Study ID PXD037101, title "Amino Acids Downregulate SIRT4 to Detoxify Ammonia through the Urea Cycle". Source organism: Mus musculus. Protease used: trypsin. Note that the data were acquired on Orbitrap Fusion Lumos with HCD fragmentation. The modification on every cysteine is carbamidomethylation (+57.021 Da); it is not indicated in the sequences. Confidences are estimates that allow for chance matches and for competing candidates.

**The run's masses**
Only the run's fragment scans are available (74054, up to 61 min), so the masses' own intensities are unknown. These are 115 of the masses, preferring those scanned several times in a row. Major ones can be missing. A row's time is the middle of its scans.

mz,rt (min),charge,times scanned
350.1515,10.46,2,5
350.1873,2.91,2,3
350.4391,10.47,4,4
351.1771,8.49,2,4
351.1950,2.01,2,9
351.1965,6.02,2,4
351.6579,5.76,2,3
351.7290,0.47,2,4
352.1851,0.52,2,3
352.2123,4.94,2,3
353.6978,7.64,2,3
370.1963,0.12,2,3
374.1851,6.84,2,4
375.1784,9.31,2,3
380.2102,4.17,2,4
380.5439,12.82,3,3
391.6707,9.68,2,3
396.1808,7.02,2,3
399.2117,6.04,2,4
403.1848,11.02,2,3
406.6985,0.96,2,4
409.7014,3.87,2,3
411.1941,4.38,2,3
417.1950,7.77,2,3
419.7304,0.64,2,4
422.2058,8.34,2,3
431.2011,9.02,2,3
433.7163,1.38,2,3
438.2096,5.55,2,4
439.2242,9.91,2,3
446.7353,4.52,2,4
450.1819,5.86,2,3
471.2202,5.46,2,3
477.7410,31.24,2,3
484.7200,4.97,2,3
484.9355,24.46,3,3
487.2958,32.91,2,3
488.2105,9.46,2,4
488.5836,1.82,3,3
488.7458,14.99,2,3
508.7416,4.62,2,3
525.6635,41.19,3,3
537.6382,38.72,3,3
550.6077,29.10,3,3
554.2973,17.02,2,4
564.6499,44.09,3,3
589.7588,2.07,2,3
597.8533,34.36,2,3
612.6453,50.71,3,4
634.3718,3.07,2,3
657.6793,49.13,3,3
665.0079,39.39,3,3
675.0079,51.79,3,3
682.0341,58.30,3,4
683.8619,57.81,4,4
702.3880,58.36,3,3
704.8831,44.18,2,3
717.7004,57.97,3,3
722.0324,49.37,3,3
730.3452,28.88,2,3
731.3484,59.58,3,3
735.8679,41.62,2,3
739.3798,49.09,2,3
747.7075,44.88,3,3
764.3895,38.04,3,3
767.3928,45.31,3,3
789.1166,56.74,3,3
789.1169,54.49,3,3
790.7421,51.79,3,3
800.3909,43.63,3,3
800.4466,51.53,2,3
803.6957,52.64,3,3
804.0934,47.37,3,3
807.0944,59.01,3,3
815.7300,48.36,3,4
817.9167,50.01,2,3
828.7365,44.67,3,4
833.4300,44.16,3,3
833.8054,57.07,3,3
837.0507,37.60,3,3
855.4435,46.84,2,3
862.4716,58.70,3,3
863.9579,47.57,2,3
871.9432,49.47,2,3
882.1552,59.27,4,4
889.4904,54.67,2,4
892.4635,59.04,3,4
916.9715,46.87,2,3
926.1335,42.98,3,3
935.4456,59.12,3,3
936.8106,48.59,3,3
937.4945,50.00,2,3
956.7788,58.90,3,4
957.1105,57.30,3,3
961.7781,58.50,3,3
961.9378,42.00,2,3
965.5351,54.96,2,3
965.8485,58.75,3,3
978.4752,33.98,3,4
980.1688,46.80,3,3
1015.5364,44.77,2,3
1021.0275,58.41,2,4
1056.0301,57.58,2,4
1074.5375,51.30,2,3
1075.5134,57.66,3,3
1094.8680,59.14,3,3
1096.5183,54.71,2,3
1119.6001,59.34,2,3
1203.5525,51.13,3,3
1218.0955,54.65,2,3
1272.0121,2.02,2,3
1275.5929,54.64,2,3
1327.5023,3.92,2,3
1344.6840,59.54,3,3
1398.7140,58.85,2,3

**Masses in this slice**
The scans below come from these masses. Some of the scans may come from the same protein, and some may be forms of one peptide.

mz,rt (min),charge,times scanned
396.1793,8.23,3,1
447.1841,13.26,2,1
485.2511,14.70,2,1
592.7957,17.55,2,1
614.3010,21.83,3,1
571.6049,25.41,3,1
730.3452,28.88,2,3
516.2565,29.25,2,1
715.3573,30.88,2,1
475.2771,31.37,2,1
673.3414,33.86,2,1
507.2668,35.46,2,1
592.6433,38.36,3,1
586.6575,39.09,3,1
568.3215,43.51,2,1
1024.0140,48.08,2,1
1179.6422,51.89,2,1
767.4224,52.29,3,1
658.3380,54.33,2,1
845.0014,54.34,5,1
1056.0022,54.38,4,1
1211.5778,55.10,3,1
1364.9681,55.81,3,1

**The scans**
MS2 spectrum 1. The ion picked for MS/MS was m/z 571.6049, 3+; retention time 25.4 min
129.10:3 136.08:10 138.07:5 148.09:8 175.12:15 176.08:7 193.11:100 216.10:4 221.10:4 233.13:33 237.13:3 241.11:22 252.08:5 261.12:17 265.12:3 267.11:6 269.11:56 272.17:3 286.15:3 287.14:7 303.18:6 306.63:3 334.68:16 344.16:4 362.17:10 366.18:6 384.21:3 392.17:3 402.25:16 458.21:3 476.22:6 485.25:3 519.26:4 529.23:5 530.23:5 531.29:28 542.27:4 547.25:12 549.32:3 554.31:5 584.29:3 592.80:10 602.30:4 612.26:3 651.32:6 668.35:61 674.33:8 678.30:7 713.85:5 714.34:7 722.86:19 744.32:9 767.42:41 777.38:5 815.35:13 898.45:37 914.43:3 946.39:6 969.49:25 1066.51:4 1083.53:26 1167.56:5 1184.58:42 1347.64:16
Ions assigned: 175.12 [y1]; 303.18 [y2]; 402.25 [y3]; 531.29 [y4]; 668.35 [y5]; 334.68 [y5²⁺]; 767.42 [y6]; 384.21 [y6²⁺]; 898.45 [y7]; 969.49 [y8]; 485.25 [y8²⁺]; 1083.53 [y9]; 542.27 [y9²⁺]; 1184.58 [y10]; 592.80 [y10²⁺]; 1347.64 [y11]; 674.33 [y11²⁺]; 722.86 [y12²⁺]; 269.11 [b2]; 744.32 [b6]; 815.35 [b7]; 946.39 [b8]; 286.15 [y2-NH3]; 651.32 [y5-NH3]; 1066.51 [y9-NH3]; 1167.56 [y10-NH3]; 713.85 [y12-H2O²⁺]; 714.34 [y12-NH3²⁺]; 612.26 [b5-H2O]; 306.63 [b5-H2O²⁺]; 241.11 [a2]; 216.10 [internal-TN]; 233.13 [internal-PY-CO]; 261.12 [internal-PY]; 265.12 [internal-YT]; 267.11 [internal-HE]; 287.14 [internal-TNA]; 344.16 [internal-PYT-H2O]; 362.17 [internal-PYT]; 366.18 [internal-VHE]; 392.17 [internal-MPY]; 476.22 [internal-PYTN]; 547.25 [internal-PYTNA]; 136.08 [imm(Y)]
Putative peptide: HMPYTNAMVHEVQR (confidence 99%)
Protein: Cytochrome P450 2C40 (Cyp2c40, P56657)

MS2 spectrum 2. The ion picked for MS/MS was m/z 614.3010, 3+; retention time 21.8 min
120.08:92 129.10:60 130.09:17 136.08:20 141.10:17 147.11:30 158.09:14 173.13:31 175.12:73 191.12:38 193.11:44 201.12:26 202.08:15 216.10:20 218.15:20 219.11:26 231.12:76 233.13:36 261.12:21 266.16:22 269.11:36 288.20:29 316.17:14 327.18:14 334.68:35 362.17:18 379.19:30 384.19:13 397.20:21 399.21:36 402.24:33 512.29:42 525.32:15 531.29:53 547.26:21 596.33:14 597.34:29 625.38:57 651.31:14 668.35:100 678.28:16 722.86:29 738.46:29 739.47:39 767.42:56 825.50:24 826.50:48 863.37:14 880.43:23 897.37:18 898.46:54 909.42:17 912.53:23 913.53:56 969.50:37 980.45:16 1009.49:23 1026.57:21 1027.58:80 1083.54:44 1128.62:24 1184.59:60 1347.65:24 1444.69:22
Relative to scan 1, this peptide measures about 128.09 Da heavier. Recurring here: that scan's y5²⁺, y6, y7, y8, y9, y10, y11 and y12²⁺. Moved by the same mass: scan 1's b2 to 397.20 (b3 here).
Ions assigned: 175.12 [y1]; 402.24 [y3]; 531.29 [y4]; 668.35 [y5]; 334.68 [y5²⁺]; 767.42 [y6]; 898.46 [y7]; 969.50 [y8]; 1083.54 [y9]; 1184.59 [y10]; 1347.65 [y11]; 1444.69 [y12]; 722.86 [y12²⁺]; 266.16 [b2]; 397.20 [b3]; 158.09 [y1-NH3]; 651.31 [y5-NH3]; 379.19 [b3-H2O]; 362.17 [internal-PYT]; 547.26 [internal-PYTNA]; 136.08 [imm(Y)]
Putative peptide: KHMPYTNAMVHEVQR (confidence 99%)
Protein: a variant or close relative of Cytochrome P450 2C40 (Cyp2c40, P56657)

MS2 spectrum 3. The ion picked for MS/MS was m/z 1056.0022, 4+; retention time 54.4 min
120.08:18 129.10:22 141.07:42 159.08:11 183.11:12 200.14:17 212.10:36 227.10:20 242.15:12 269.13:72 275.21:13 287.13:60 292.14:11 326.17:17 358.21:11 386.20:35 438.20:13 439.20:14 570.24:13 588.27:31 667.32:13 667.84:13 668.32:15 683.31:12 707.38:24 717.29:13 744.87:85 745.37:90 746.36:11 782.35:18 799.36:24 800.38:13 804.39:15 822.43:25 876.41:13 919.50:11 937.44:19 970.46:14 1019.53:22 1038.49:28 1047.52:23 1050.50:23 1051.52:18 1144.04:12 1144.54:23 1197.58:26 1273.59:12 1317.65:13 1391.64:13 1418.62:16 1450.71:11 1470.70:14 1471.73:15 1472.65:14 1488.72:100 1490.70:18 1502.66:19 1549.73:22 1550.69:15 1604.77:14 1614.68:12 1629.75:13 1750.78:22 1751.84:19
Ions assigned: 275.21 [y2]; 707.38 [y6]; 937.44 [y8]; 1050.50 [y9]; 1197.58 [y10]; 1391.64 [y12]; 1488.72 [y13]; 744.87 [y13²⁺]; 1038.49 [y18²⁺]; 1144.04 [y20²⁺]; 159.08 [b2]; 287.13 [b3]; 386.20 [b4]; 1470.70 [b14]; 129.10 [y1-H2O]; 804.39 [y7-H2O]; 1273.59 [y22-NH3²⁺]; 1549.73 [y27-H2O²⁺]; 141.07 [b2-H2O]; 269.13 [b3-H2O]; 800.38 [b8-H2O]; 358.21 [a4]; 212.10 [internal-PN]; 227.10 [internal-PE]; 292.14 [internal-PGH]; 326.17 [internal-PEV]; 588.27 [internal-PEVFD]; 667.32 [internal-PGHFLD]; 120.08 [imm(F)]; 745.37 [y13²⁺ M+1]; 1144.54 [y20²⁺ M+1]
Putative peptide: GTQVMTSLTSVLHDSTEFPNPEVFDPGHFLDDNGNFKK (confidence 90%)
Protein: Cytochrome P450 2C40 (Cyp2c40, P56657)

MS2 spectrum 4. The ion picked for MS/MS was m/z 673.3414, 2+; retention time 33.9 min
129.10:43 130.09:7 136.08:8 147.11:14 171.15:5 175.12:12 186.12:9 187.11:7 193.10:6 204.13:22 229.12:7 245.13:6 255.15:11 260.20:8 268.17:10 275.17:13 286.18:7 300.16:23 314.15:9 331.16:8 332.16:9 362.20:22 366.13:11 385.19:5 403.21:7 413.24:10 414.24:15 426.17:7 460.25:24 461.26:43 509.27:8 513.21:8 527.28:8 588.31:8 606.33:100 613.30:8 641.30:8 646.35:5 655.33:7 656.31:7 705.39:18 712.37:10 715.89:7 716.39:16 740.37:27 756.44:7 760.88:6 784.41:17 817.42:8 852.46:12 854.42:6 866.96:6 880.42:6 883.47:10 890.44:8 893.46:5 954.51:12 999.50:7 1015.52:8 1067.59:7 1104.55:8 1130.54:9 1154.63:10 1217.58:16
Ions assigned: 147.11 [y1]; 204.13 [y2]; 275.17 [y3]; 362.20 [y4]; 509.27 [y5]; 606.33 [y6]; 705.39 [y7]; 852.46 [y8]; 1015.52 [y9]; 1130.54 [y10]; 1217.58 [y11]; 331.16 [b3]; 641.30 [b5]; 740.37 [b6]; 129.10 [y1-H2O]; 130.09 [y1-NH3]; 186.12 [y2-H2O]; 187.11 [y2-NH3]; 588.31 [y6-H2O]; 613.30 [a5]; 712.37 [a6]; 332.16 [internal-PFS]; 366.13 [internal-SDY]; 136.08 [imm(Y)]
Putative peptide: KSDYFVPFSAGK (confidence 99%)
Protein: Cytochrome P450 2C40 (Cyp2c40, P56657)

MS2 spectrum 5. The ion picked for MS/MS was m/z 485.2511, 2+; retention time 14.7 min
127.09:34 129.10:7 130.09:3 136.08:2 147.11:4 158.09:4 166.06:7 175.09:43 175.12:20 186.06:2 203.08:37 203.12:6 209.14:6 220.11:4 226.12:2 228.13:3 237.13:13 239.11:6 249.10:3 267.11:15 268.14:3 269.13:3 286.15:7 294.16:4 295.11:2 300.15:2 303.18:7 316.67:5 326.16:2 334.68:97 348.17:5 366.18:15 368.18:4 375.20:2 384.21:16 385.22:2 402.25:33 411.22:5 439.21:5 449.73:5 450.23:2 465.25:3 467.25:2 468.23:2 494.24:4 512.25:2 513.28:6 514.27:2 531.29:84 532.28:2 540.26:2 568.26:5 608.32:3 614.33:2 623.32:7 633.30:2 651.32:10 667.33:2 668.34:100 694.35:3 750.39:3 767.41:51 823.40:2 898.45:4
Relative to scan 1, this peptide measures about 743.31 Da lighter. Shared peaks include that scan's y2, y3, y4, y5, y5²⁺, y6, y6²⁺ and y7. Moved by the same mass: that scan's b8 to 203.08 (b2 here).
Ions assigned: 175.12 [y1]; 303.18 [y2]; 402.25 [y3]; 531.29 [y4]; 668.34 [y5]; 334.68 [y5²⁺]; 767.41 [y6]; 384.21 [y6²⁺]; 898.45 [y7]; 449.73 [y7²⁺]; 203.08 [b2]; 439.21 [b4]; 220.11 [b4²⁺]; 568.26 [b5]; 667.33 [b6]; 158.09 [y1-NH3]; 286.15 [y2-NH3]; 385.22 [y3-NH3]; 513.28 [y4-H2O]; 514.27 [y4-NH3]; 651.32 [y5-NH3]; 326.16 [y5-NH3²⁺]; 750.39 [y6-NH3]; 375.20 [y6-H2O²⁺]; 175.09 [a2]; 411.22 [a4]; 540.26 [a5]; 209.14 [internal-VH-CO]; 228.13 [internal-VQ]; 237.13 [internal-VH]; 239.11 [internal-HE-CO]; 249.10 [internal-HE-H2O]; 267.11 [internal-HE]; 348.17 [internal-VHE-H2O]; 366.18 [internal-VHE]; 465.25 [internal-VHEV]; 494.24 [internal-HEVQ]
Putative peptide: AMVHEVQR (confidence 99%)
Protein: Cytochrome P450 2C40 (Cyp2c40, P56657)

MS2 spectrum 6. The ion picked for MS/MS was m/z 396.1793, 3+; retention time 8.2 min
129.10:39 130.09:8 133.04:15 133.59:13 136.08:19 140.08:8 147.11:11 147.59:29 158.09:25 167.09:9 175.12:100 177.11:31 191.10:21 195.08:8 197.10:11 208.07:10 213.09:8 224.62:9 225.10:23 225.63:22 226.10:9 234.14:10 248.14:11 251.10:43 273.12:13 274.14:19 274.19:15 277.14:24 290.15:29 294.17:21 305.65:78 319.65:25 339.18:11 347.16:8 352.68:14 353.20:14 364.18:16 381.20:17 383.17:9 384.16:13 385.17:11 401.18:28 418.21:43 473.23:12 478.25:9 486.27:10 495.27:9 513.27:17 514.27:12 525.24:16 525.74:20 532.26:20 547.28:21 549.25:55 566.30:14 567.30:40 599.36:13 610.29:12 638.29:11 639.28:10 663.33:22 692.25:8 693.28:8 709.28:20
Ions assigned: 175.12 [y1]; 290.15 [y2]; 418.21 [y3]; 549.25 [y4]; 709.28 [y5]; 525.24 [y8²⁺]; 294.17 [b2]; 147.59 [b2²⁺]; 381.20 [b3]; 191.10 [b3²⁺]; 478.25 [b4]; 638.29 [b5]; 319.65 [b5²⁺]; 385.17 [b6²⁺]; 158.09 [y1-NH3]; 273.12 [y2-NH3]; 401.18 [y3-NH3]; 692.25 [y5-NH3]; 277.14 [b2-NH3]; 364.18 [b3-NH3]; 353.20 [a3]; 610.29 [a5]; 133.04 [imm(C(cam))]; 525.74 [y8²⁺ M+1]
Putative peptide: HRSPCMQDR (confidence 99%)
Protein: Cytochrome P450 2C40 (Cyp2c40, P56657) (or a close relative)

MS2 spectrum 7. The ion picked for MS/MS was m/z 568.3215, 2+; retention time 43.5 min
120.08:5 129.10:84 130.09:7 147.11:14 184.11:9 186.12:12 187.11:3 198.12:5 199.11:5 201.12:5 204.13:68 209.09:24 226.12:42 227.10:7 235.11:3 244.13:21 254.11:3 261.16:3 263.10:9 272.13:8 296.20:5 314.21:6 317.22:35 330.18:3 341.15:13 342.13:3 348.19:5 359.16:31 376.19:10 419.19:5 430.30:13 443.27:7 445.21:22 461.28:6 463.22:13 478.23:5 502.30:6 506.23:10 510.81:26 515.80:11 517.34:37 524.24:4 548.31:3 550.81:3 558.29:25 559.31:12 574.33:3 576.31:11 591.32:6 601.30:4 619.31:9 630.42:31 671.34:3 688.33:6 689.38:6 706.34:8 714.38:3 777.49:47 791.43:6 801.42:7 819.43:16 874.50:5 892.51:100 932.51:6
Ions assigned: 147.11 [y1]; 204.13 [y2]; 317.22 [y3]; 430.30 [y4]; 517.34 [y5]; 630.42 [y6]; 777.49 [y7]; 892.51 [y8]; 510.81 [y9²⁺]; 244.13 [b2]; 359.16 [b3]; 506.23 [b4]; 619.31 [b5]; 706.34 [b6]; 819.43 [b7]; 932.51 [b8]; 129.10 [y1-H2O]; 130.09 [y1-NH3]; 186.12 [y2-H2O]; 187.11 [y2-NH3]; 874.50 [y8-H2O]; 502.30 [y9-NH3²⁺]; 226.12 [b2-H2O]; 227.10 [b2-NH3]; 341.15 [b3-H2O]; 342.13 [b3-NH3]; 601.30 [b5-H2O]; 688.33 [b6-H2O]; 801.42 [b7-H2O]; 478.23 [a4]; 591.32 [a5]; 791.43 [a7]; 559.31 [parent-H2O²⁺]; 201.12 [internal-LS]; 235.11 [internal-DF-CO]; 261.16 [internal-FL]; 263.10 [internal-DF]; 296.20 [internal-LSL-H2O]; 314.21 [internal-LSL]; 330.18 [internal-FLS-H2O]; 348.19 [internal-FLS]; 376.19 [internal-DFL]; 461.28 [internal-FLSL]; 463.22 [internal-DFLS]; 120.08 [imm(F)]
Putative peptide: DKDFLSLIGK (confidence 99%)
Protein: Cytochrome P450 2C40 (Cyp2c40, P56657)

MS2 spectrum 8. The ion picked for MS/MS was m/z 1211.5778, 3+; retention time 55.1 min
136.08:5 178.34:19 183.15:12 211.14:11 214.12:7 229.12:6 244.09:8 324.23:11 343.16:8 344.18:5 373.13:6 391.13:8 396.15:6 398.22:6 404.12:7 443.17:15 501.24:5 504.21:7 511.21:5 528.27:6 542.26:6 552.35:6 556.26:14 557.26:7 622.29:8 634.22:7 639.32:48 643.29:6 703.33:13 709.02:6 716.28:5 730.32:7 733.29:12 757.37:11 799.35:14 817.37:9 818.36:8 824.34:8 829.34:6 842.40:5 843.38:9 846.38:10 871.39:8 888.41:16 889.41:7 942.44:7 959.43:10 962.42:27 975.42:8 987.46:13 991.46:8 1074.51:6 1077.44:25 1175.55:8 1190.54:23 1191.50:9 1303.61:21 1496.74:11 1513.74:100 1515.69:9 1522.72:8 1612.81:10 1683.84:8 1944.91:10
Ions assigned: 639.32 [y6]; 799.35 [y7]; 962.42 [y8]; 1077.44 [y9]; 1190.54 [y10]; 1303.61 [y11]; 1513.74 [y13]; 757.37 [y13²⁺]; 1612.81 [y14]; 1683.84 [y15]; 214.12 [b2]; 343.16 [b3]; 733.29 [b6]; 622.29 [y6-NH3]; 643.29 [y11-H2O²⁺]; 1496.74 [y13-NH3]; 829.34 [b7-NH3]; 942.44 [b8-NH3]; 183.15 [internal-PI-CO]; 211.14 [internal-PI]; 229.12 [internal-ID]; 324.23 [internal-PIL]; 344.18 [internal-TEI]; 391.13 [internal-ECT]; 404.12 [internal-NEC]; 443.17 [internal-PGCQ]; 504.21 [internal-CTEI]; 136.08 [imm(Y)]
Putative peptide: VNECTEILSSPGCQIFNAVPILIDYCPGSHNK (confidence 90%)
Protein: Cytochrome P450 2C40 (Cyp2c40, P56657)

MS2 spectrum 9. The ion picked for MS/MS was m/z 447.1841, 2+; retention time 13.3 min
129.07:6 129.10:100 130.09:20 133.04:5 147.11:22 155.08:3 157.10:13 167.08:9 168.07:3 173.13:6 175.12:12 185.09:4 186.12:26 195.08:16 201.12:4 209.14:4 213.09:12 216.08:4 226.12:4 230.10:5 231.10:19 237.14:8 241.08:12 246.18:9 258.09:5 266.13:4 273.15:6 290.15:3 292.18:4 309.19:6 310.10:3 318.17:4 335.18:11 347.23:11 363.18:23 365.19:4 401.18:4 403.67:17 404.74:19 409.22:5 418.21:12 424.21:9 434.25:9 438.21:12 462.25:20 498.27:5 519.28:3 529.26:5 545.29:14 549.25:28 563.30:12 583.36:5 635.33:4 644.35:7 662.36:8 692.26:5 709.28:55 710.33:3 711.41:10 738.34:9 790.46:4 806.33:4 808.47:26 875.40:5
Against scan 6, the neutral mass is about 293.16 Da lighter. Recurring here: that scan's y1, y2, y3, y4 and y5. Shifted by that mass: that scan's b4 to 185.09 (b2 here).
Ions assigned: 175.12 [y1]; 290.15 [y2]; 418.21 [y3]; 549.25 [y4]; 709.28 [y5]; 806.33 [y6]; 403.67 [y6²⁺]; 185.09 [b2]; 401.18 [y3-NH3]; 692.26 [y5-NH3]; 167.08 [b2-H2O]; 157.10 [a2]; 133.04 [imm(C(cam))]
Putative peptide: SPCMQDR (confidence 99%)
Protein: Cytochrome P450 2C40 (Cyp2c40, P56657) (or a close relative)

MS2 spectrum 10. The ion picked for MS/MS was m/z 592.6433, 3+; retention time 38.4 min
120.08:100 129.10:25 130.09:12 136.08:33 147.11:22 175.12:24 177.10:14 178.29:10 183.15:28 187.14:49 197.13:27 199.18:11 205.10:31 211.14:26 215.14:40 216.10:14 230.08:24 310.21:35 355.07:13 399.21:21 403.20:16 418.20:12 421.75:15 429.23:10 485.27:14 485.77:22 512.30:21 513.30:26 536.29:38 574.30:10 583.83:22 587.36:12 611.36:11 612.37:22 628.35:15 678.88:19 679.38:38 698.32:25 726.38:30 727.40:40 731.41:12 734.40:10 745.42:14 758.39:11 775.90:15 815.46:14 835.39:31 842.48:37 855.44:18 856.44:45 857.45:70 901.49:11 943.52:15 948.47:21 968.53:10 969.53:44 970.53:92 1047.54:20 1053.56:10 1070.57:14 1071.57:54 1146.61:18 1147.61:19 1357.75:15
Ions assigned: 147.11 [y1]; 698.32 [y6]; 835.39 [y7]; 418.20 [y7²⁺]; 948.47 [y8]; 1047.54 [y9]; 1146.61 [y10]; 678.88 [y12²⁺]; 205.10 [b2]; 129.10 [y1-H2O]; 130.09 [y1-NH3]; 734.40 [y13-NH3²⁺]; 177.10 [a2]; 310.21 [internal-PIV]; 120.08 [imm(F)]; 136.08 [imm(Y)]; 1147.61 [y10 M+1]
Putative peptide: FGSQPIVVLHGYEAMK (confidence 99%)
Protein: a variant or close relative of Cytochrome P450 2C40 (Cyp2c40, P56657)

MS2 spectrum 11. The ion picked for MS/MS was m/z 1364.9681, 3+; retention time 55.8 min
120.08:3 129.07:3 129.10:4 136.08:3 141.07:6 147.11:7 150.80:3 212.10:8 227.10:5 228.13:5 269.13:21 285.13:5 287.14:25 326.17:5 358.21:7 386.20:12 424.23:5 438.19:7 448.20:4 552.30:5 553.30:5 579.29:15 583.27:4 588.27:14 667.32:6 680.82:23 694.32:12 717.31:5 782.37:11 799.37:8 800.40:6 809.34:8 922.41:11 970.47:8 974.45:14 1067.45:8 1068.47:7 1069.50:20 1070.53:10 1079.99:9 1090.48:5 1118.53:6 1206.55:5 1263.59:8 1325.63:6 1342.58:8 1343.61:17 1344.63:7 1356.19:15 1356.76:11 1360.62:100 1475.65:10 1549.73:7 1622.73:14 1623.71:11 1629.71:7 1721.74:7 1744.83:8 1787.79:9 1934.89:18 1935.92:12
Against scan 3, the neutral mass is about 128.10 Da lighter. The peaks in common include scan 3's b3 and b4. Shifted by that mass: that scan's y2 to 147.11 (y1 here), y6 to 579.29 (y5 here), y8 to 809.34 (y7 here), y9 to 922.41 (y8 here), y10 to 1069.50 (y9 here).
Ions assigned: 147.11 [y1]; 579.29 [y5]; 694.32 [y6]; 809.34 [y7]; 922.41 [y8]; 1069.50 [y9]; 1206.55 [y10]; 1263.59 [y11]; 1360.62 [y12]; 680.82 [y12²⁺]; 1475.65 [y13]; 1622.73 [y14]; 974.45 [y17²⁺]; 1079.99 [y19²⁺]; 287.14 [b3]; 386.20 [b4]; 1934.89 [b18]; 129.10 [y1-H2O]; 1343.61 [y12-NH3]; 1629.71 [y29-NH3²⁺]; 141.07 [b2-H2O]; 269.13 [b3-H2O]; 800.40 [b8-H2O]; 358.21 [a4]; 212.10 [internal-PN]; 227.10 [internal-PE]; 228.13 [internal-QV]; 326.17 [internal-PEV]; 552.30 [internal-PGHFL]; 667.32 [internal-PGHFLD]; 120.08 [imm(F)]
Putative peptide: GTQVMTSLTSVLHDSTEFPNPEVFDPGHFLDDNGNFK (confidence 90%)
Protein: Cytochrome P450 2C40 (Cyp2c40, P56657)

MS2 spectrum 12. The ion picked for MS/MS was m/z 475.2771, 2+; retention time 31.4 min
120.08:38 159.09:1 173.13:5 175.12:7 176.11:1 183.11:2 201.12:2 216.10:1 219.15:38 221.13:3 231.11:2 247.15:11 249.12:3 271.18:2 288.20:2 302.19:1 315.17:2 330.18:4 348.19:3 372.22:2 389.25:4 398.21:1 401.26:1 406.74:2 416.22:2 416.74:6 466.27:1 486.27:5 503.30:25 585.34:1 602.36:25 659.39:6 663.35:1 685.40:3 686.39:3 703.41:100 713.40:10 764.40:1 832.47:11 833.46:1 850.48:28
Ions assigned: 175.12 [y1]; 288.20 [y2]; 389.25 [y3]; 503.30 [y4]; 602.36 [y5]; 703.41 [y6]; 850.48 [y7]; 247.15 [b2]; 348.19 [b3]; 271.18 [y2-NH3]; 372.22 [y3-NH3]; 486.27 [y4-NH3]; 585.34 [y5-NH3]; 685.40 [y6-H2O]; 686.39 [y6-NH3]; 832.47 [y7-H2O]; 833.46 [y7-NH3]; 416.74 [y7-H2O²⁺]; 330.18 [b3-H2O]; 219.15 [a2]; 466.27 [parent-H2O²⁺]; 173.13 [internal-TV-CO]; 183.11 [internal-TV-H2O]; 201.12 [internal-TV]; 216.10 [internal-NT]; 221.13 [internal-FT-CO]; 231.11 [internal-FT-H2O]; 249.12 [internal-FT]; 315.17 [internal-TVN]; 416.22 [internal-TVNT]; 120.08 [imm(F)]
Putative peptide: VFTVNTLR (confidence 99%)
Protein: Cytochrome P450 2C40 (Cyp2c40, P56657)

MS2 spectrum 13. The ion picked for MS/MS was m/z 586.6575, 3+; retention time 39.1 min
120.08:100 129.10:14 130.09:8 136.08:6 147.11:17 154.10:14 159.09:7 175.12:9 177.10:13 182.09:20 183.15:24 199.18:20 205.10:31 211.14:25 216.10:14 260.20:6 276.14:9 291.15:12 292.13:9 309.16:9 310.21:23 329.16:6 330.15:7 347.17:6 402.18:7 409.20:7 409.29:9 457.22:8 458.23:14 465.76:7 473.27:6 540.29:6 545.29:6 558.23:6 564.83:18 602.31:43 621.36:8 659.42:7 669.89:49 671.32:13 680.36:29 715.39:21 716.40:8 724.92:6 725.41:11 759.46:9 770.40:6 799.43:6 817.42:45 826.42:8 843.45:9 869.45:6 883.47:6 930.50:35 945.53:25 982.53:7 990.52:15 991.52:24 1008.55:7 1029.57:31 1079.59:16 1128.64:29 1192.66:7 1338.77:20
Ions assigned: 147.11 [y1]; 260.20 [y2]; 680.36 [y6]; 817.42 [y7]; 930.50 [y8]; 465.76 [y8²⁺]; 1029.57 [y9]; 1128.64 [y10]; 564.83 [y10²⁺]; 621.36 [y11²⁺]; 1338.77 [y12]; 669.89 [y12²⁺]; 205.10 [b2]; 292.13 [b3]; 129.10 [y1-H2O]; 130.09 [y1-NH3]; 724.92 [y13-H2O²⁺]; 725.41 [y13-NH3²⁺]; 402.18 [b4-H2O]; 177.10 [a2]; 183.15 [internal-PI-CO]; 211.14 [internal-PI]; 216.10 [internal-SQ]; 310.21 [internal-PIV]; 659.42 [internal-PIVVLH]; 120.08 [imm(F)]; 136.08 [imm(Y)]
Putative peptide: FGSQPIVVLHGYEAIK (confidence 99%)
Protein: Cytochrome P450 2C40 (Cyp2c40, P56657)

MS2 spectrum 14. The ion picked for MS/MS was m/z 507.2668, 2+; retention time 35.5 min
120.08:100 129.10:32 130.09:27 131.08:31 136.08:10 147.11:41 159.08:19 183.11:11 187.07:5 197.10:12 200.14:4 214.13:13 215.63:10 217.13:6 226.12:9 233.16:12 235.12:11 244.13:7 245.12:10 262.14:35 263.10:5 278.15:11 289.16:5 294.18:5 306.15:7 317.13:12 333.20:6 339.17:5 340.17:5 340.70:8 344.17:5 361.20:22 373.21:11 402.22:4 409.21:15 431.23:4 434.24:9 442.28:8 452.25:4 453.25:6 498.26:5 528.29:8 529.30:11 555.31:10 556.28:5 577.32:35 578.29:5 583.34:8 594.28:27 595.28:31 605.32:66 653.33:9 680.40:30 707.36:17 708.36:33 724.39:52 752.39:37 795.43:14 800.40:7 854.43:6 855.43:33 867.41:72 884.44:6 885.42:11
Ions assigned: 147.11 [y1]; 262.14 [y2]; 409.21 [y3]; 556.28 [y4]; 653.33 [y5]; 800.40 [y6]; 214.13 [b2]; 361.20 [b3]; 605.32 [b5]; 752.39 [b6]; 867.41 [b7]; 129.10 [y1-H2O]; 130.09 [y1-NH3]; 244.13 [y2-H2O]; 197.10 [b2-NH3]; 344.17 [b3-NH3]; 333.20 [a3]; 577.32 [a5]; 724.39 [a6]; 498.26 [parent-H2O²⁺]; 263.10 [internal-FD]; 120.08 [imm(F)]
Putative peptide: GRFPFFDK (confidence 90%)
Protein: a variant or close relative of Cytochrome P450 2C40 (Cyp2c40, P56657)
Probable co-eluting peptide: SAFLCGVMK, charge 2, m/z 506.75; its peaks: 159.08 [b2]; 278.15 [y2]; 306.15 [b3]; 434.24 [y4]; 594.28 [y5]; 707.36 [y6]; 854.43 [y7]

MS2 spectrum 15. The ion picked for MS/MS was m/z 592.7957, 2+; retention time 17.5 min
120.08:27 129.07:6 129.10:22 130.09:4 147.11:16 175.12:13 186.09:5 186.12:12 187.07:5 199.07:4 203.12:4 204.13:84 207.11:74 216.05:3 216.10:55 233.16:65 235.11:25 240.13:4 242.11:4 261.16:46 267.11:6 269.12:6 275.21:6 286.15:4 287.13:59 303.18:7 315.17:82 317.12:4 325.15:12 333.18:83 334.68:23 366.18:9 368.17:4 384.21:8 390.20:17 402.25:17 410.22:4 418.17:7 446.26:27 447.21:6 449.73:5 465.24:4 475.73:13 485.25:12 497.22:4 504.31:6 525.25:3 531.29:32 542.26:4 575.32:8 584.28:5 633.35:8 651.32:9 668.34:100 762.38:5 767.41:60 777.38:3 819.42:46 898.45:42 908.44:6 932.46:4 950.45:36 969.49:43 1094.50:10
Relative to scan 5, this peptide measures about 215.09 Da heavier. The peaks in common include scan 5's y3, y4, y5, y5²⁺, y6, y6²⁺, y7 and y7²⁺. Moved by the same mass: scan 5's b2 to 418.17 (b4 here).
Ions assigned: 175.12 [y1]; 303.18 [y2]; 402.25 [y3]; 531.29 [y4]; 668.34 [y5]; 334.68 [y5²⁺]; 767.41 [y6]; 384.21 [y6²⁺]; 898.45 [y7]; 449.73 [y7²⁺]; 969.49 [y8]; 485.25 [y8²⁺]; 542.26 [y9²⁺]; 216.10 [b2]; 287.13 [b3]; 418.17 [b4]; 286.15 [y2-NH3]; 651.32 [y5-NH3]; 199.07 [b2-NH3]; 269.12 [b3-H2O]; 497.22 [b9-NH3²⁺]; 584.28 [parent-NH3²⁺]; 366.18 [internal-VHE]; 368.17 [internal-MVH]
Putative peptide: TNAMVHEVQR (confidence 99%)
Protein: Cytochrome P450 2C40 (Cyp2c40, P56657)

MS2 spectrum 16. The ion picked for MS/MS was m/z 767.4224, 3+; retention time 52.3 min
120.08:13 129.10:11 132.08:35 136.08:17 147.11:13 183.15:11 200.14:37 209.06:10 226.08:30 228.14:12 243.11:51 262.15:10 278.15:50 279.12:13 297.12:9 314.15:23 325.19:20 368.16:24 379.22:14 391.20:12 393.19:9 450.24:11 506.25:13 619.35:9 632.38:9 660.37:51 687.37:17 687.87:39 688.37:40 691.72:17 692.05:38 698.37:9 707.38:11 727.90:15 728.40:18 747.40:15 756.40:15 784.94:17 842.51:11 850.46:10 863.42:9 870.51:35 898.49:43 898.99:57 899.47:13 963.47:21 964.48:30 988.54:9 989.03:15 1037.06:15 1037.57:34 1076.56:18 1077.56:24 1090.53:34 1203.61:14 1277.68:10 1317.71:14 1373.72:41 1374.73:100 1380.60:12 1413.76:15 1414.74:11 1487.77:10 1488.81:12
Ions assigned: 147.11 [y1]; 278.15 [y2]; 393.19 [y3]; 619.35 [y5]; 756.40 [y6]; 1090.53 [y9]; 1203.61 [y10]; 1413.76 [y12]; 707.38 [y12²⁺]; 988.54 [y18²⁺]; 1037.06 [y19²⁺]; 228.14 [b2]; 325.19 [b3]; 1077.56 [b20²⁺]; 129.10 [y1-H2O]; 698.37 [y12-H2O²⁺]; 200.14 [a2]; 450.24 [internal-PPGPT]; 136.08 [imm(Y)]; 989.03 [y18²⁺ M+1]; 1037.57 [y19²⁺ M+1]
Putative peptide: NLPPGPTPLPIIGNYHLIDMK (confidence 99%)
Protein: Cytochrome P450 2C40 (Cyp2c40, P56657)

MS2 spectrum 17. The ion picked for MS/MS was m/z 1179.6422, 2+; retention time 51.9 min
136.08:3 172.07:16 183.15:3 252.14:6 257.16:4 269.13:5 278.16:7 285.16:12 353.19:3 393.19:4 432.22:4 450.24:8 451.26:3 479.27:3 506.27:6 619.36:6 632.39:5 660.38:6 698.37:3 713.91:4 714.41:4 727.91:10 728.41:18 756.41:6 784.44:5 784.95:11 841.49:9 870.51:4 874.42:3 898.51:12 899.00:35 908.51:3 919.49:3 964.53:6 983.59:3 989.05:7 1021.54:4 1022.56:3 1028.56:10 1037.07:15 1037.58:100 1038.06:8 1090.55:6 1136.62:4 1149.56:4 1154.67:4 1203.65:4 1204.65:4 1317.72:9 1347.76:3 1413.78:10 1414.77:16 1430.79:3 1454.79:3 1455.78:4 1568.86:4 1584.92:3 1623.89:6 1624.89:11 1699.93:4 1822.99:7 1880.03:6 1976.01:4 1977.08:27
Against scan 16, the neutral mass is about 58.02 Da heavier. Shared peaks include scan 16's y2, y3, y5 and y6.
Ions assigned: 278.16 [y2]; 393.19 [y3]; 506.27 [y4]; 619.36 [y5]; 756.41 [y6]; 919.49 [y7]; 1317.72 [y11]; 1414.77 [y12]; 1624.89 [y14]; 1822.99 [y16]; 1880.03 [y17]; 1977.08 [y18]; 989.05 [y18²⁺]; 1037.58 [y19²⁺]; 172.07 [b2]; 285.16 [b3]; 479.27 [b5]; 1154.67 [b12]; 1028.56 [y19-H2O²⁺]; 257.16 [a3]; 252.14 [internal-PPG]; 450.24 [internal-PPGPT]; 136.08 [imm(Y)]
Putative peptide: GNLPPGPTPLPIIGN[Deamidated]YHLIDMK (confidence 85%); GNLPPGPTPLPIIGNYHLIDMK isolated at M+1 (confidence 5%)
Deamidation and a 13C precursor both add about 1 Da.
Protein: Cytochrome P450 2C40 (Cyp2c40, P56657)

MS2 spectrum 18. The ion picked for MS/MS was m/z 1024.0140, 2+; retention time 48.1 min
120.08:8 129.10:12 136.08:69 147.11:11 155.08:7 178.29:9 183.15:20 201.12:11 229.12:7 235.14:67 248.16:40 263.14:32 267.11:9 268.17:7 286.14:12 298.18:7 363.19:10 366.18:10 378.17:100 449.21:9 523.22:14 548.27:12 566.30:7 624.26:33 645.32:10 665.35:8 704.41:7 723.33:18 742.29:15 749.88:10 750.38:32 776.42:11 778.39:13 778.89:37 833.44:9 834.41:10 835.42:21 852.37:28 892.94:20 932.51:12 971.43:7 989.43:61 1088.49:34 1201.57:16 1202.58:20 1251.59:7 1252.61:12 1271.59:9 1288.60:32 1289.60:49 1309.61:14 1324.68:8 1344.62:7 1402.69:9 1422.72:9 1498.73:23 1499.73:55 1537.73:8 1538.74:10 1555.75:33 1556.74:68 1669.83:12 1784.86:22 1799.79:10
Ions assigned: 147.11 [y1]; 248.16 [y2]; 363.19 [y3]; 523.22 [y4]; 624.26 [y5]; 723.33 [y6]; 852.37 [y7]; 989.43 [y8]; 1088.49 [y9]; 1201.57 [y10]; 1288.60 [y11]; 1498.73 [y13]; 749.88 [y13²⁺]; 1555.75 [y14]; 778.39 [y14²⁺]; 263.14 [b2]; 378.17 [b3]; 548.27 [b5]; 645.32 [b6]; 129.10 [y1-H2O]; 971.43 [y8-H2O]; 1271.59 [y11-NH3]; 1537.73 [y14-H2O]; 1538.74 [y14-NH3]; 235.14 [a2]; 155.08 [internal-GP]; 201.12 [internal-IS]; 229.12 [internal-DL]; 286.14 [internal-DLG]; 298.18 [internal-PIS]; 136.08 [imm(Y)]; 750.38 [y13²⁺ M+1]; 778.89 [y14²⁺ M+1]; 1202.58 [y10 M+1]; 1289.60 [y11 M+1]; 1499.73 [y13 M+1]
Putative peptide: YVDLGPISLVHEVTCDTK isolated at M+1 (confidence 99%)
Protein: a variant or close relative of Cytochrome P450 2C40 (Cyp2c40, P56657)

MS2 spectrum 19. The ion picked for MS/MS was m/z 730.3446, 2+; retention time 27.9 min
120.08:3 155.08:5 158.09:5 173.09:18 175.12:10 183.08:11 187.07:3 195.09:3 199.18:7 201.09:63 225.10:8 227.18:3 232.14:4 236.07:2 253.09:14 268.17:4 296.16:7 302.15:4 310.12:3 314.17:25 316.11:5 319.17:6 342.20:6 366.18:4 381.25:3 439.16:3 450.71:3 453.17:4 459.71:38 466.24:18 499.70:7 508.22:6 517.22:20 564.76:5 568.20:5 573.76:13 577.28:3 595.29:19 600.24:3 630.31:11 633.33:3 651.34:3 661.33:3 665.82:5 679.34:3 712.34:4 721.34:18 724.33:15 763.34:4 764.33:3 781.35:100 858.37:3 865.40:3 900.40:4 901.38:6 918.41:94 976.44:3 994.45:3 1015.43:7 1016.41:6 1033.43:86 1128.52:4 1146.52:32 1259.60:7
Ions assigned: 175.12 [y1]; 232.14 [y2]; 319.17 [y3]; 466.24 [y4]; 595.29 [y5]; 724.33 [y6]; 781.35 [y7]; 918.41 [y8]; 459.71 [y8²⁺]; 1033.43 [y9]; 517.22 [y9²⁺]; 1146.52 [y10]; 573.76 [y10²⁺]; 1259.60 [y11]; 630.31 [y11²⁺]; 665.82 [y12²⁺]; 201.09 [b2]; 314.17 [b3]; 679.34 [b6]; 865.40 [b8]; 994.45 [b9]; 158.09 [y1-NH3]; 302.15 [y3-NH3]; 577.28 [y5-H2O]; 763.34 [y7-H2O]; 764.33 [y7-NH3]; 900.40 [y8-H2O]; 901.38 [y8-NH3]; 450.71 [y8-H2O²⁺]; 1015.43 [y9-H2O]; 1016.41 [y9-NH3]; 508.22 [y9-H2O²⁺]; 1128.52 [y10-H2O]; 564.76 [y10-H2O²⁺]; 183.08 [b2-H2O]; 296.16 [b3-H2O]; 661.33 [b6-H2O]; 976.44 [b9-H2O]; 173.09 [a2]; 721.34 [parent-H2O²⁺]; 187.07 [internal-GE]; 195.09 [internal-HG]; 199.18 [internal-LI-CO]; 225.10 [internal-DH-CO]; 227.18 [internal-LI]; 253.09 [internal-DH]; 310.12 [internal-DHG]; 316.11 [internal-GEE]; 342.20 [internal-LID]; 366.18 [internal-IDH]; 439.16 [internal-DHGE]; 453.17 [internal-HGEE]; 120.08 [imm(F)]
Putative peptide: EALIDHGEEFSGR (confidence 99%)
Protein: Cytochrome P450 2C40 (Cyp2c40, P56657) (or a close relative)

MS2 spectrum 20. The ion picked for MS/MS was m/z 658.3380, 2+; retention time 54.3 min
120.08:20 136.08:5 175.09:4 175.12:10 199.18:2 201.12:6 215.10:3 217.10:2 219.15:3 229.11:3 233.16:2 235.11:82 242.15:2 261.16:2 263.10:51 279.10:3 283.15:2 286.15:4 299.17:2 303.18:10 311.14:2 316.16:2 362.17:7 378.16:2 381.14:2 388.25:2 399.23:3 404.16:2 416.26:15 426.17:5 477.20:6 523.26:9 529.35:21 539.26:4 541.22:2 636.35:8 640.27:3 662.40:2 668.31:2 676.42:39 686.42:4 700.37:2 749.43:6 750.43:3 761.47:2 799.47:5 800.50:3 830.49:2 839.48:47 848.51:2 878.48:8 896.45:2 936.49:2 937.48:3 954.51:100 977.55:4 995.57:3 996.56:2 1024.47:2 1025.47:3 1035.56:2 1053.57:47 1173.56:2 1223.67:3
Ions assigned: 175.12 [y1]; 303.18 [y2]; 416.26 [y3]; 529.35 [y4]; 676.42 [y5]; 839.48 [y6]; 954.51 [y7]; 1053.57 [y8]; 263.10 [b2]; 362.17 [b3]; 477.20 [b4]; 286.15 [y2-NH3]; 399.23 [y3-NH3]; 936.49 [y7-H2O]; 937.48 [y7-NH3]; 1035.56 [y8-H2O]; 235.11 [a2]; 215.10 [internal-VD]; 233.16 [internal-FL-CO]; 242.15 [internal-IQ]; 261.16 [internal-FL]; 279.10 [internal-DY]; 283.15 [internal-YF-CO]; 311.14 [internal-YF]; 426.17 [internal-DYF]; 539.26 [internal-DYFL]; 120.08 [imm(F)]; 136.08 [imm(Y)]
Putative peptide: DFVDYFLIQR (confidence 99%)
Protein: a variant or close relative of Cytochrome P450 2C40 (Cyp2c40, P56657)

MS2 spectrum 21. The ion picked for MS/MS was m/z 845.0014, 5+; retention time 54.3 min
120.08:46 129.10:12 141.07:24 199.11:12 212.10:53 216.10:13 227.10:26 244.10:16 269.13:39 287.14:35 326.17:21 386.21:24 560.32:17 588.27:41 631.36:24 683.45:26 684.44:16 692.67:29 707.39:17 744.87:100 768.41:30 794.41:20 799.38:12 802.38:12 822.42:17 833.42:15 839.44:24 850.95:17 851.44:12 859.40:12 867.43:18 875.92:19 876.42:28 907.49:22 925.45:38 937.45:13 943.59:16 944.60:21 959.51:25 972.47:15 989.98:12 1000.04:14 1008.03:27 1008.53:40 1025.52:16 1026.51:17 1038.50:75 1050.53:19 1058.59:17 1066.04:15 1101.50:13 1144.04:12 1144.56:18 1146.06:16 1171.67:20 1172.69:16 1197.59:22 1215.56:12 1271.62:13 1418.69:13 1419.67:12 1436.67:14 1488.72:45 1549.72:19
Same neutral mass as scan 3, in a different charge state and at about the same time. Shared peaks include scan 3's y6, y8, y9, y10, y13, y13²⁺, y18²⁺ and y20²⁺.
Ions assigned: 707.39 [y6]; 822.42 [y7]; 937.45 [y8]; 1050.53 [y9]; 1197.59 [y10]; 1488.72 [y13]; 744.87 [y13²⁺]; 802.38 [y14²⁺]; 875.92 [y15²⁺]; 925.45 [y16²⁺]; 989.98 [y17²⁺]; 1038.50 [y18²⁺]; 692.67 [y18³⁺]; 1144.04 [y20²⁺]; 287.14 [b3]; 386.21 [b4]; 129.10 [y1-H2O]; 1549.72 [y27-H2O²⁺]; 141.07 [b2-H2O]; 269.13 [b3-H2O]; 199.11 [internal-PE-CO]; 212.10 [internal-PN]; 227.10 [internal-PE]; 326.17 [internal-PEV]; 588.27 [internal-PEVFD]; 120.08 [imm(F)]; 876.42 [y15²⁺ M+1]
Putative peptide: GTQVMTSLTSVLHDSTEFPNPEVFDPGHFLDDNGNFKK (confidence 90%)
Protein: Cytochrome P450 2C40 (Cyp2c40, P56657)

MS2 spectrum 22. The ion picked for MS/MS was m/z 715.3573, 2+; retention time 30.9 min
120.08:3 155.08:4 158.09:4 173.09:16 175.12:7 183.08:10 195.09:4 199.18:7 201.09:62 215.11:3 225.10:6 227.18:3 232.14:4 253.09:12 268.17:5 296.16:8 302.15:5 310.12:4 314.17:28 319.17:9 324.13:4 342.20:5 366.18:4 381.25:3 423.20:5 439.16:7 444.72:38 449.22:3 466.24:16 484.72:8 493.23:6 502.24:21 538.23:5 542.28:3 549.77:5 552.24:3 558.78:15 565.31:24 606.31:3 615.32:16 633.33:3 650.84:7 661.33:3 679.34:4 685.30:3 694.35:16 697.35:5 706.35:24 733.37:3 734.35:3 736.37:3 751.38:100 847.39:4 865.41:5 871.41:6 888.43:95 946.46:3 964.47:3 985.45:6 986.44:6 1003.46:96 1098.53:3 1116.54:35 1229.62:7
Ions assigned: 175.12 [y1]; 232.14 [y2]; 319.17 [y3]; 466.24 [y4]; 565.31 [y5]; 694.35 [y6]; 751.38 [y7]; 888.43 [y8]; 444.72 [y8²⁺]; 1003.46 [y9]; 502.24 [y9²⁺]; 1116.54 [y10]; 558.78 [y10²⁺]; 1229.62 [y11]; 615.32 [y11²⁺]; 650.84 [y12²⁺]; 201.09 [b2]; 314.17 [b3]; 542.28 [b5]; 679.34 [b6]; 736.37 [b7]; 865.41 [b8]; 964.47 [b9]; 158.09 [y1-NH3]; 215.11 [y2-NH3]; 302.15 [y3-NH3]; 449.22 [y4-NH3]; 733.37 [y7-H2O]; 734.35 [y7-NH3]; 871.41 [y8-NH3]; 985.45 [y9-H2O]; 986.44 [y9-NH3]; 493.23 [y9-H2O²⁺]; 1098.53 [y10-H2O]; 549.77 [y10-H2O²⁺]; 606.31 [y11-H2O²⁺]; 183.08 [b2-H2O]; 296.16 [b3-H2O]; 661.33 [b6-H2O]; 847.39 [b8-H2O]; 946.46 [b9-H2O]; 173.09 [a2]; 706.35 [parent-H2O²⁺]; 195.09 [internal-HG]; 199.18 [internal-LI-CO]; 225.10 [internal-DH-CO]; 227.18 [internal-LI]; 253.09 [internal-DH]; 310.12 [internal-DHG]; 324.13 [internal-HGE]; 342.20 [internal-LID]; 366.18 [internal-IDH]; 423.20 [internal-IDHG]; 439.16 [internal-DHGE]; 120.08 [imm(F)]
Putative peptide: EALIDHGEVFSGR (confidence 99%)
Protein: a variant or close relative of Cytochrome P450 2C40 (Cyp2c40, P56657)

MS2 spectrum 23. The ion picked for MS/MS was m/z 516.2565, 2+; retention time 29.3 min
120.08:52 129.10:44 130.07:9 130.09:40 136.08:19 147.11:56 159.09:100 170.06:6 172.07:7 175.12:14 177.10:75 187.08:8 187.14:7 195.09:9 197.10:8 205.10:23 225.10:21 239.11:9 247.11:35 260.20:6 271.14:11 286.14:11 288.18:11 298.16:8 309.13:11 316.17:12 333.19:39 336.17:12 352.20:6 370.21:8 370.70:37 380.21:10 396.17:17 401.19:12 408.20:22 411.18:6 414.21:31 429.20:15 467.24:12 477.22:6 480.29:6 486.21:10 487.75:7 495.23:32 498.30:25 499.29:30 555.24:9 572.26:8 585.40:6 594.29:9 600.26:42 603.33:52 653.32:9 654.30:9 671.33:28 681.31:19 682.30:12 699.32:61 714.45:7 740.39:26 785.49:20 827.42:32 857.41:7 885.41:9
Ions assigned: 147.11 [y1]; 333.19 [y2]; 603.33 [y5]; 740.39 [y6]; 370.70 [y6²⁺]; 827.42 [y7]; 414.21 [y7²⁺]; 487.75 [y8²⁺]; 205.10 [b2]; 486.21 [b5]; 600.26 [b6]; 699.32 [b7]; 885.41 [b8]; 129.10 [y1-H2O]; 130.09 [y1-NH3]; 316.17 [y2-NH3]; 187.08 [b2-H2O]; 411.18 [b4-H2O]; 681.31 [b7-H2O]; 682.30 [b7-NH3]; 177.10 [a2]; 572.26 [a6]; 671.33 [a7]; 857.41 [a8]; 172.07 [internal-GN]; 195.09 [internal-HG]; 197.10 [internal-SH-CO]; 225.10 [internal-SH]; 271.14 [internal-GNV]; 309.13 [internal-HGN]; 396.17 [internal-SHGN]; 408.20 [internal-HGNV]; 120.08 [imm(F)]; 159.09 [imm(W)]
Putative peptide: GFSHGNVWK (confidence 99%)
Protein: Cytochrome P450 2C40 (Cyp2c40, P56657)

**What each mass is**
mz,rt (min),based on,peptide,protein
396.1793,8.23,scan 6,HRSPCMQDR,Cyp2c40 (or a close relative)
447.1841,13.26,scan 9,SPCMQDR,Cyp2c40 (or a close relative)
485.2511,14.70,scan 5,AMVHEVQR,Cyp2c40
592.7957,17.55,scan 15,TNAMVHEVQR,Cyp2c40
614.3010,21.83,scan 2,KHMPYTNAMVHEVQR,a variant or close relative of Cyp2c40
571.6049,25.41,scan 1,HMPYTNAMVHEVQR,Cyp2c40
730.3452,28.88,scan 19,EALIDHGEEFSGR,Cyp2c40 (or a close relative)
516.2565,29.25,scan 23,GFSHGNVWK,Cyp2c40
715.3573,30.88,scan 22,EALIDHGEVFSGR,a variant or close relative of Cyp2c40
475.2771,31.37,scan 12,VFTVNTLR,Cyp2c40
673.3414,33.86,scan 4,KSDYFVPFSAGK,Cyp2c40
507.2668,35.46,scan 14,GRFPFFDK,a variant or close relative of Cyp2c40
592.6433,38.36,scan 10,FGSQPIVVLHGYEAMK,a variant or close relative of Cyp2c40
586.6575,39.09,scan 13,FGSQPIVVLHGYEAIK,Cyp2c40
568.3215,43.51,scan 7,DKDFLSLIGK,Cyp2c40
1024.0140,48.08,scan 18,YVDLGPISLVHEVTCDTK isolated at M+1,a variant or close relative of Cyp2c40
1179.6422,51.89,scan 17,GNLPPGPTPLPIIGN[Deamidated]YHLIDMK,Cyp2c40
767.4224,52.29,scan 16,NLPPGPTPLPIIGNYHLIDMK,Cyp2c40
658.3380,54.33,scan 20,DFVDYFLIQR,a variant or close relative of Cyp2c40
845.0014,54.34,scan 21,GTQVMTSLTSVLHDSTEFPNPEVFDPGHFLDDNGNFKK,Cyp2c40
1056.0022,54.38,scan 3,GTQVMTSLTSVLHDSTEFPNPEVFDPGHFLDDNGNFKK,Cyp2c40
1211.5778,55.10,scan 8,VNECTEILSSPGCQIFNAVPILIDYCPGSHNK,Cyp2c40
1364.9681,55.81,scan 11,GTQVMTSLTSVLHDSTEFPNPEVFDPGHFLDDNGNFK,Cyp2c40

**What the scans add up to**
- Scans 1, 2, 3, 4, 5, 6, 7, 8, 9, 10, 11, 12, 13, 14, 15, 16, 17, 18, 19, 20, 21, 22 and 23: 22 peptides of Cytochrome P450 2C40 (Cyp2c40, P56657) or of its close relatives.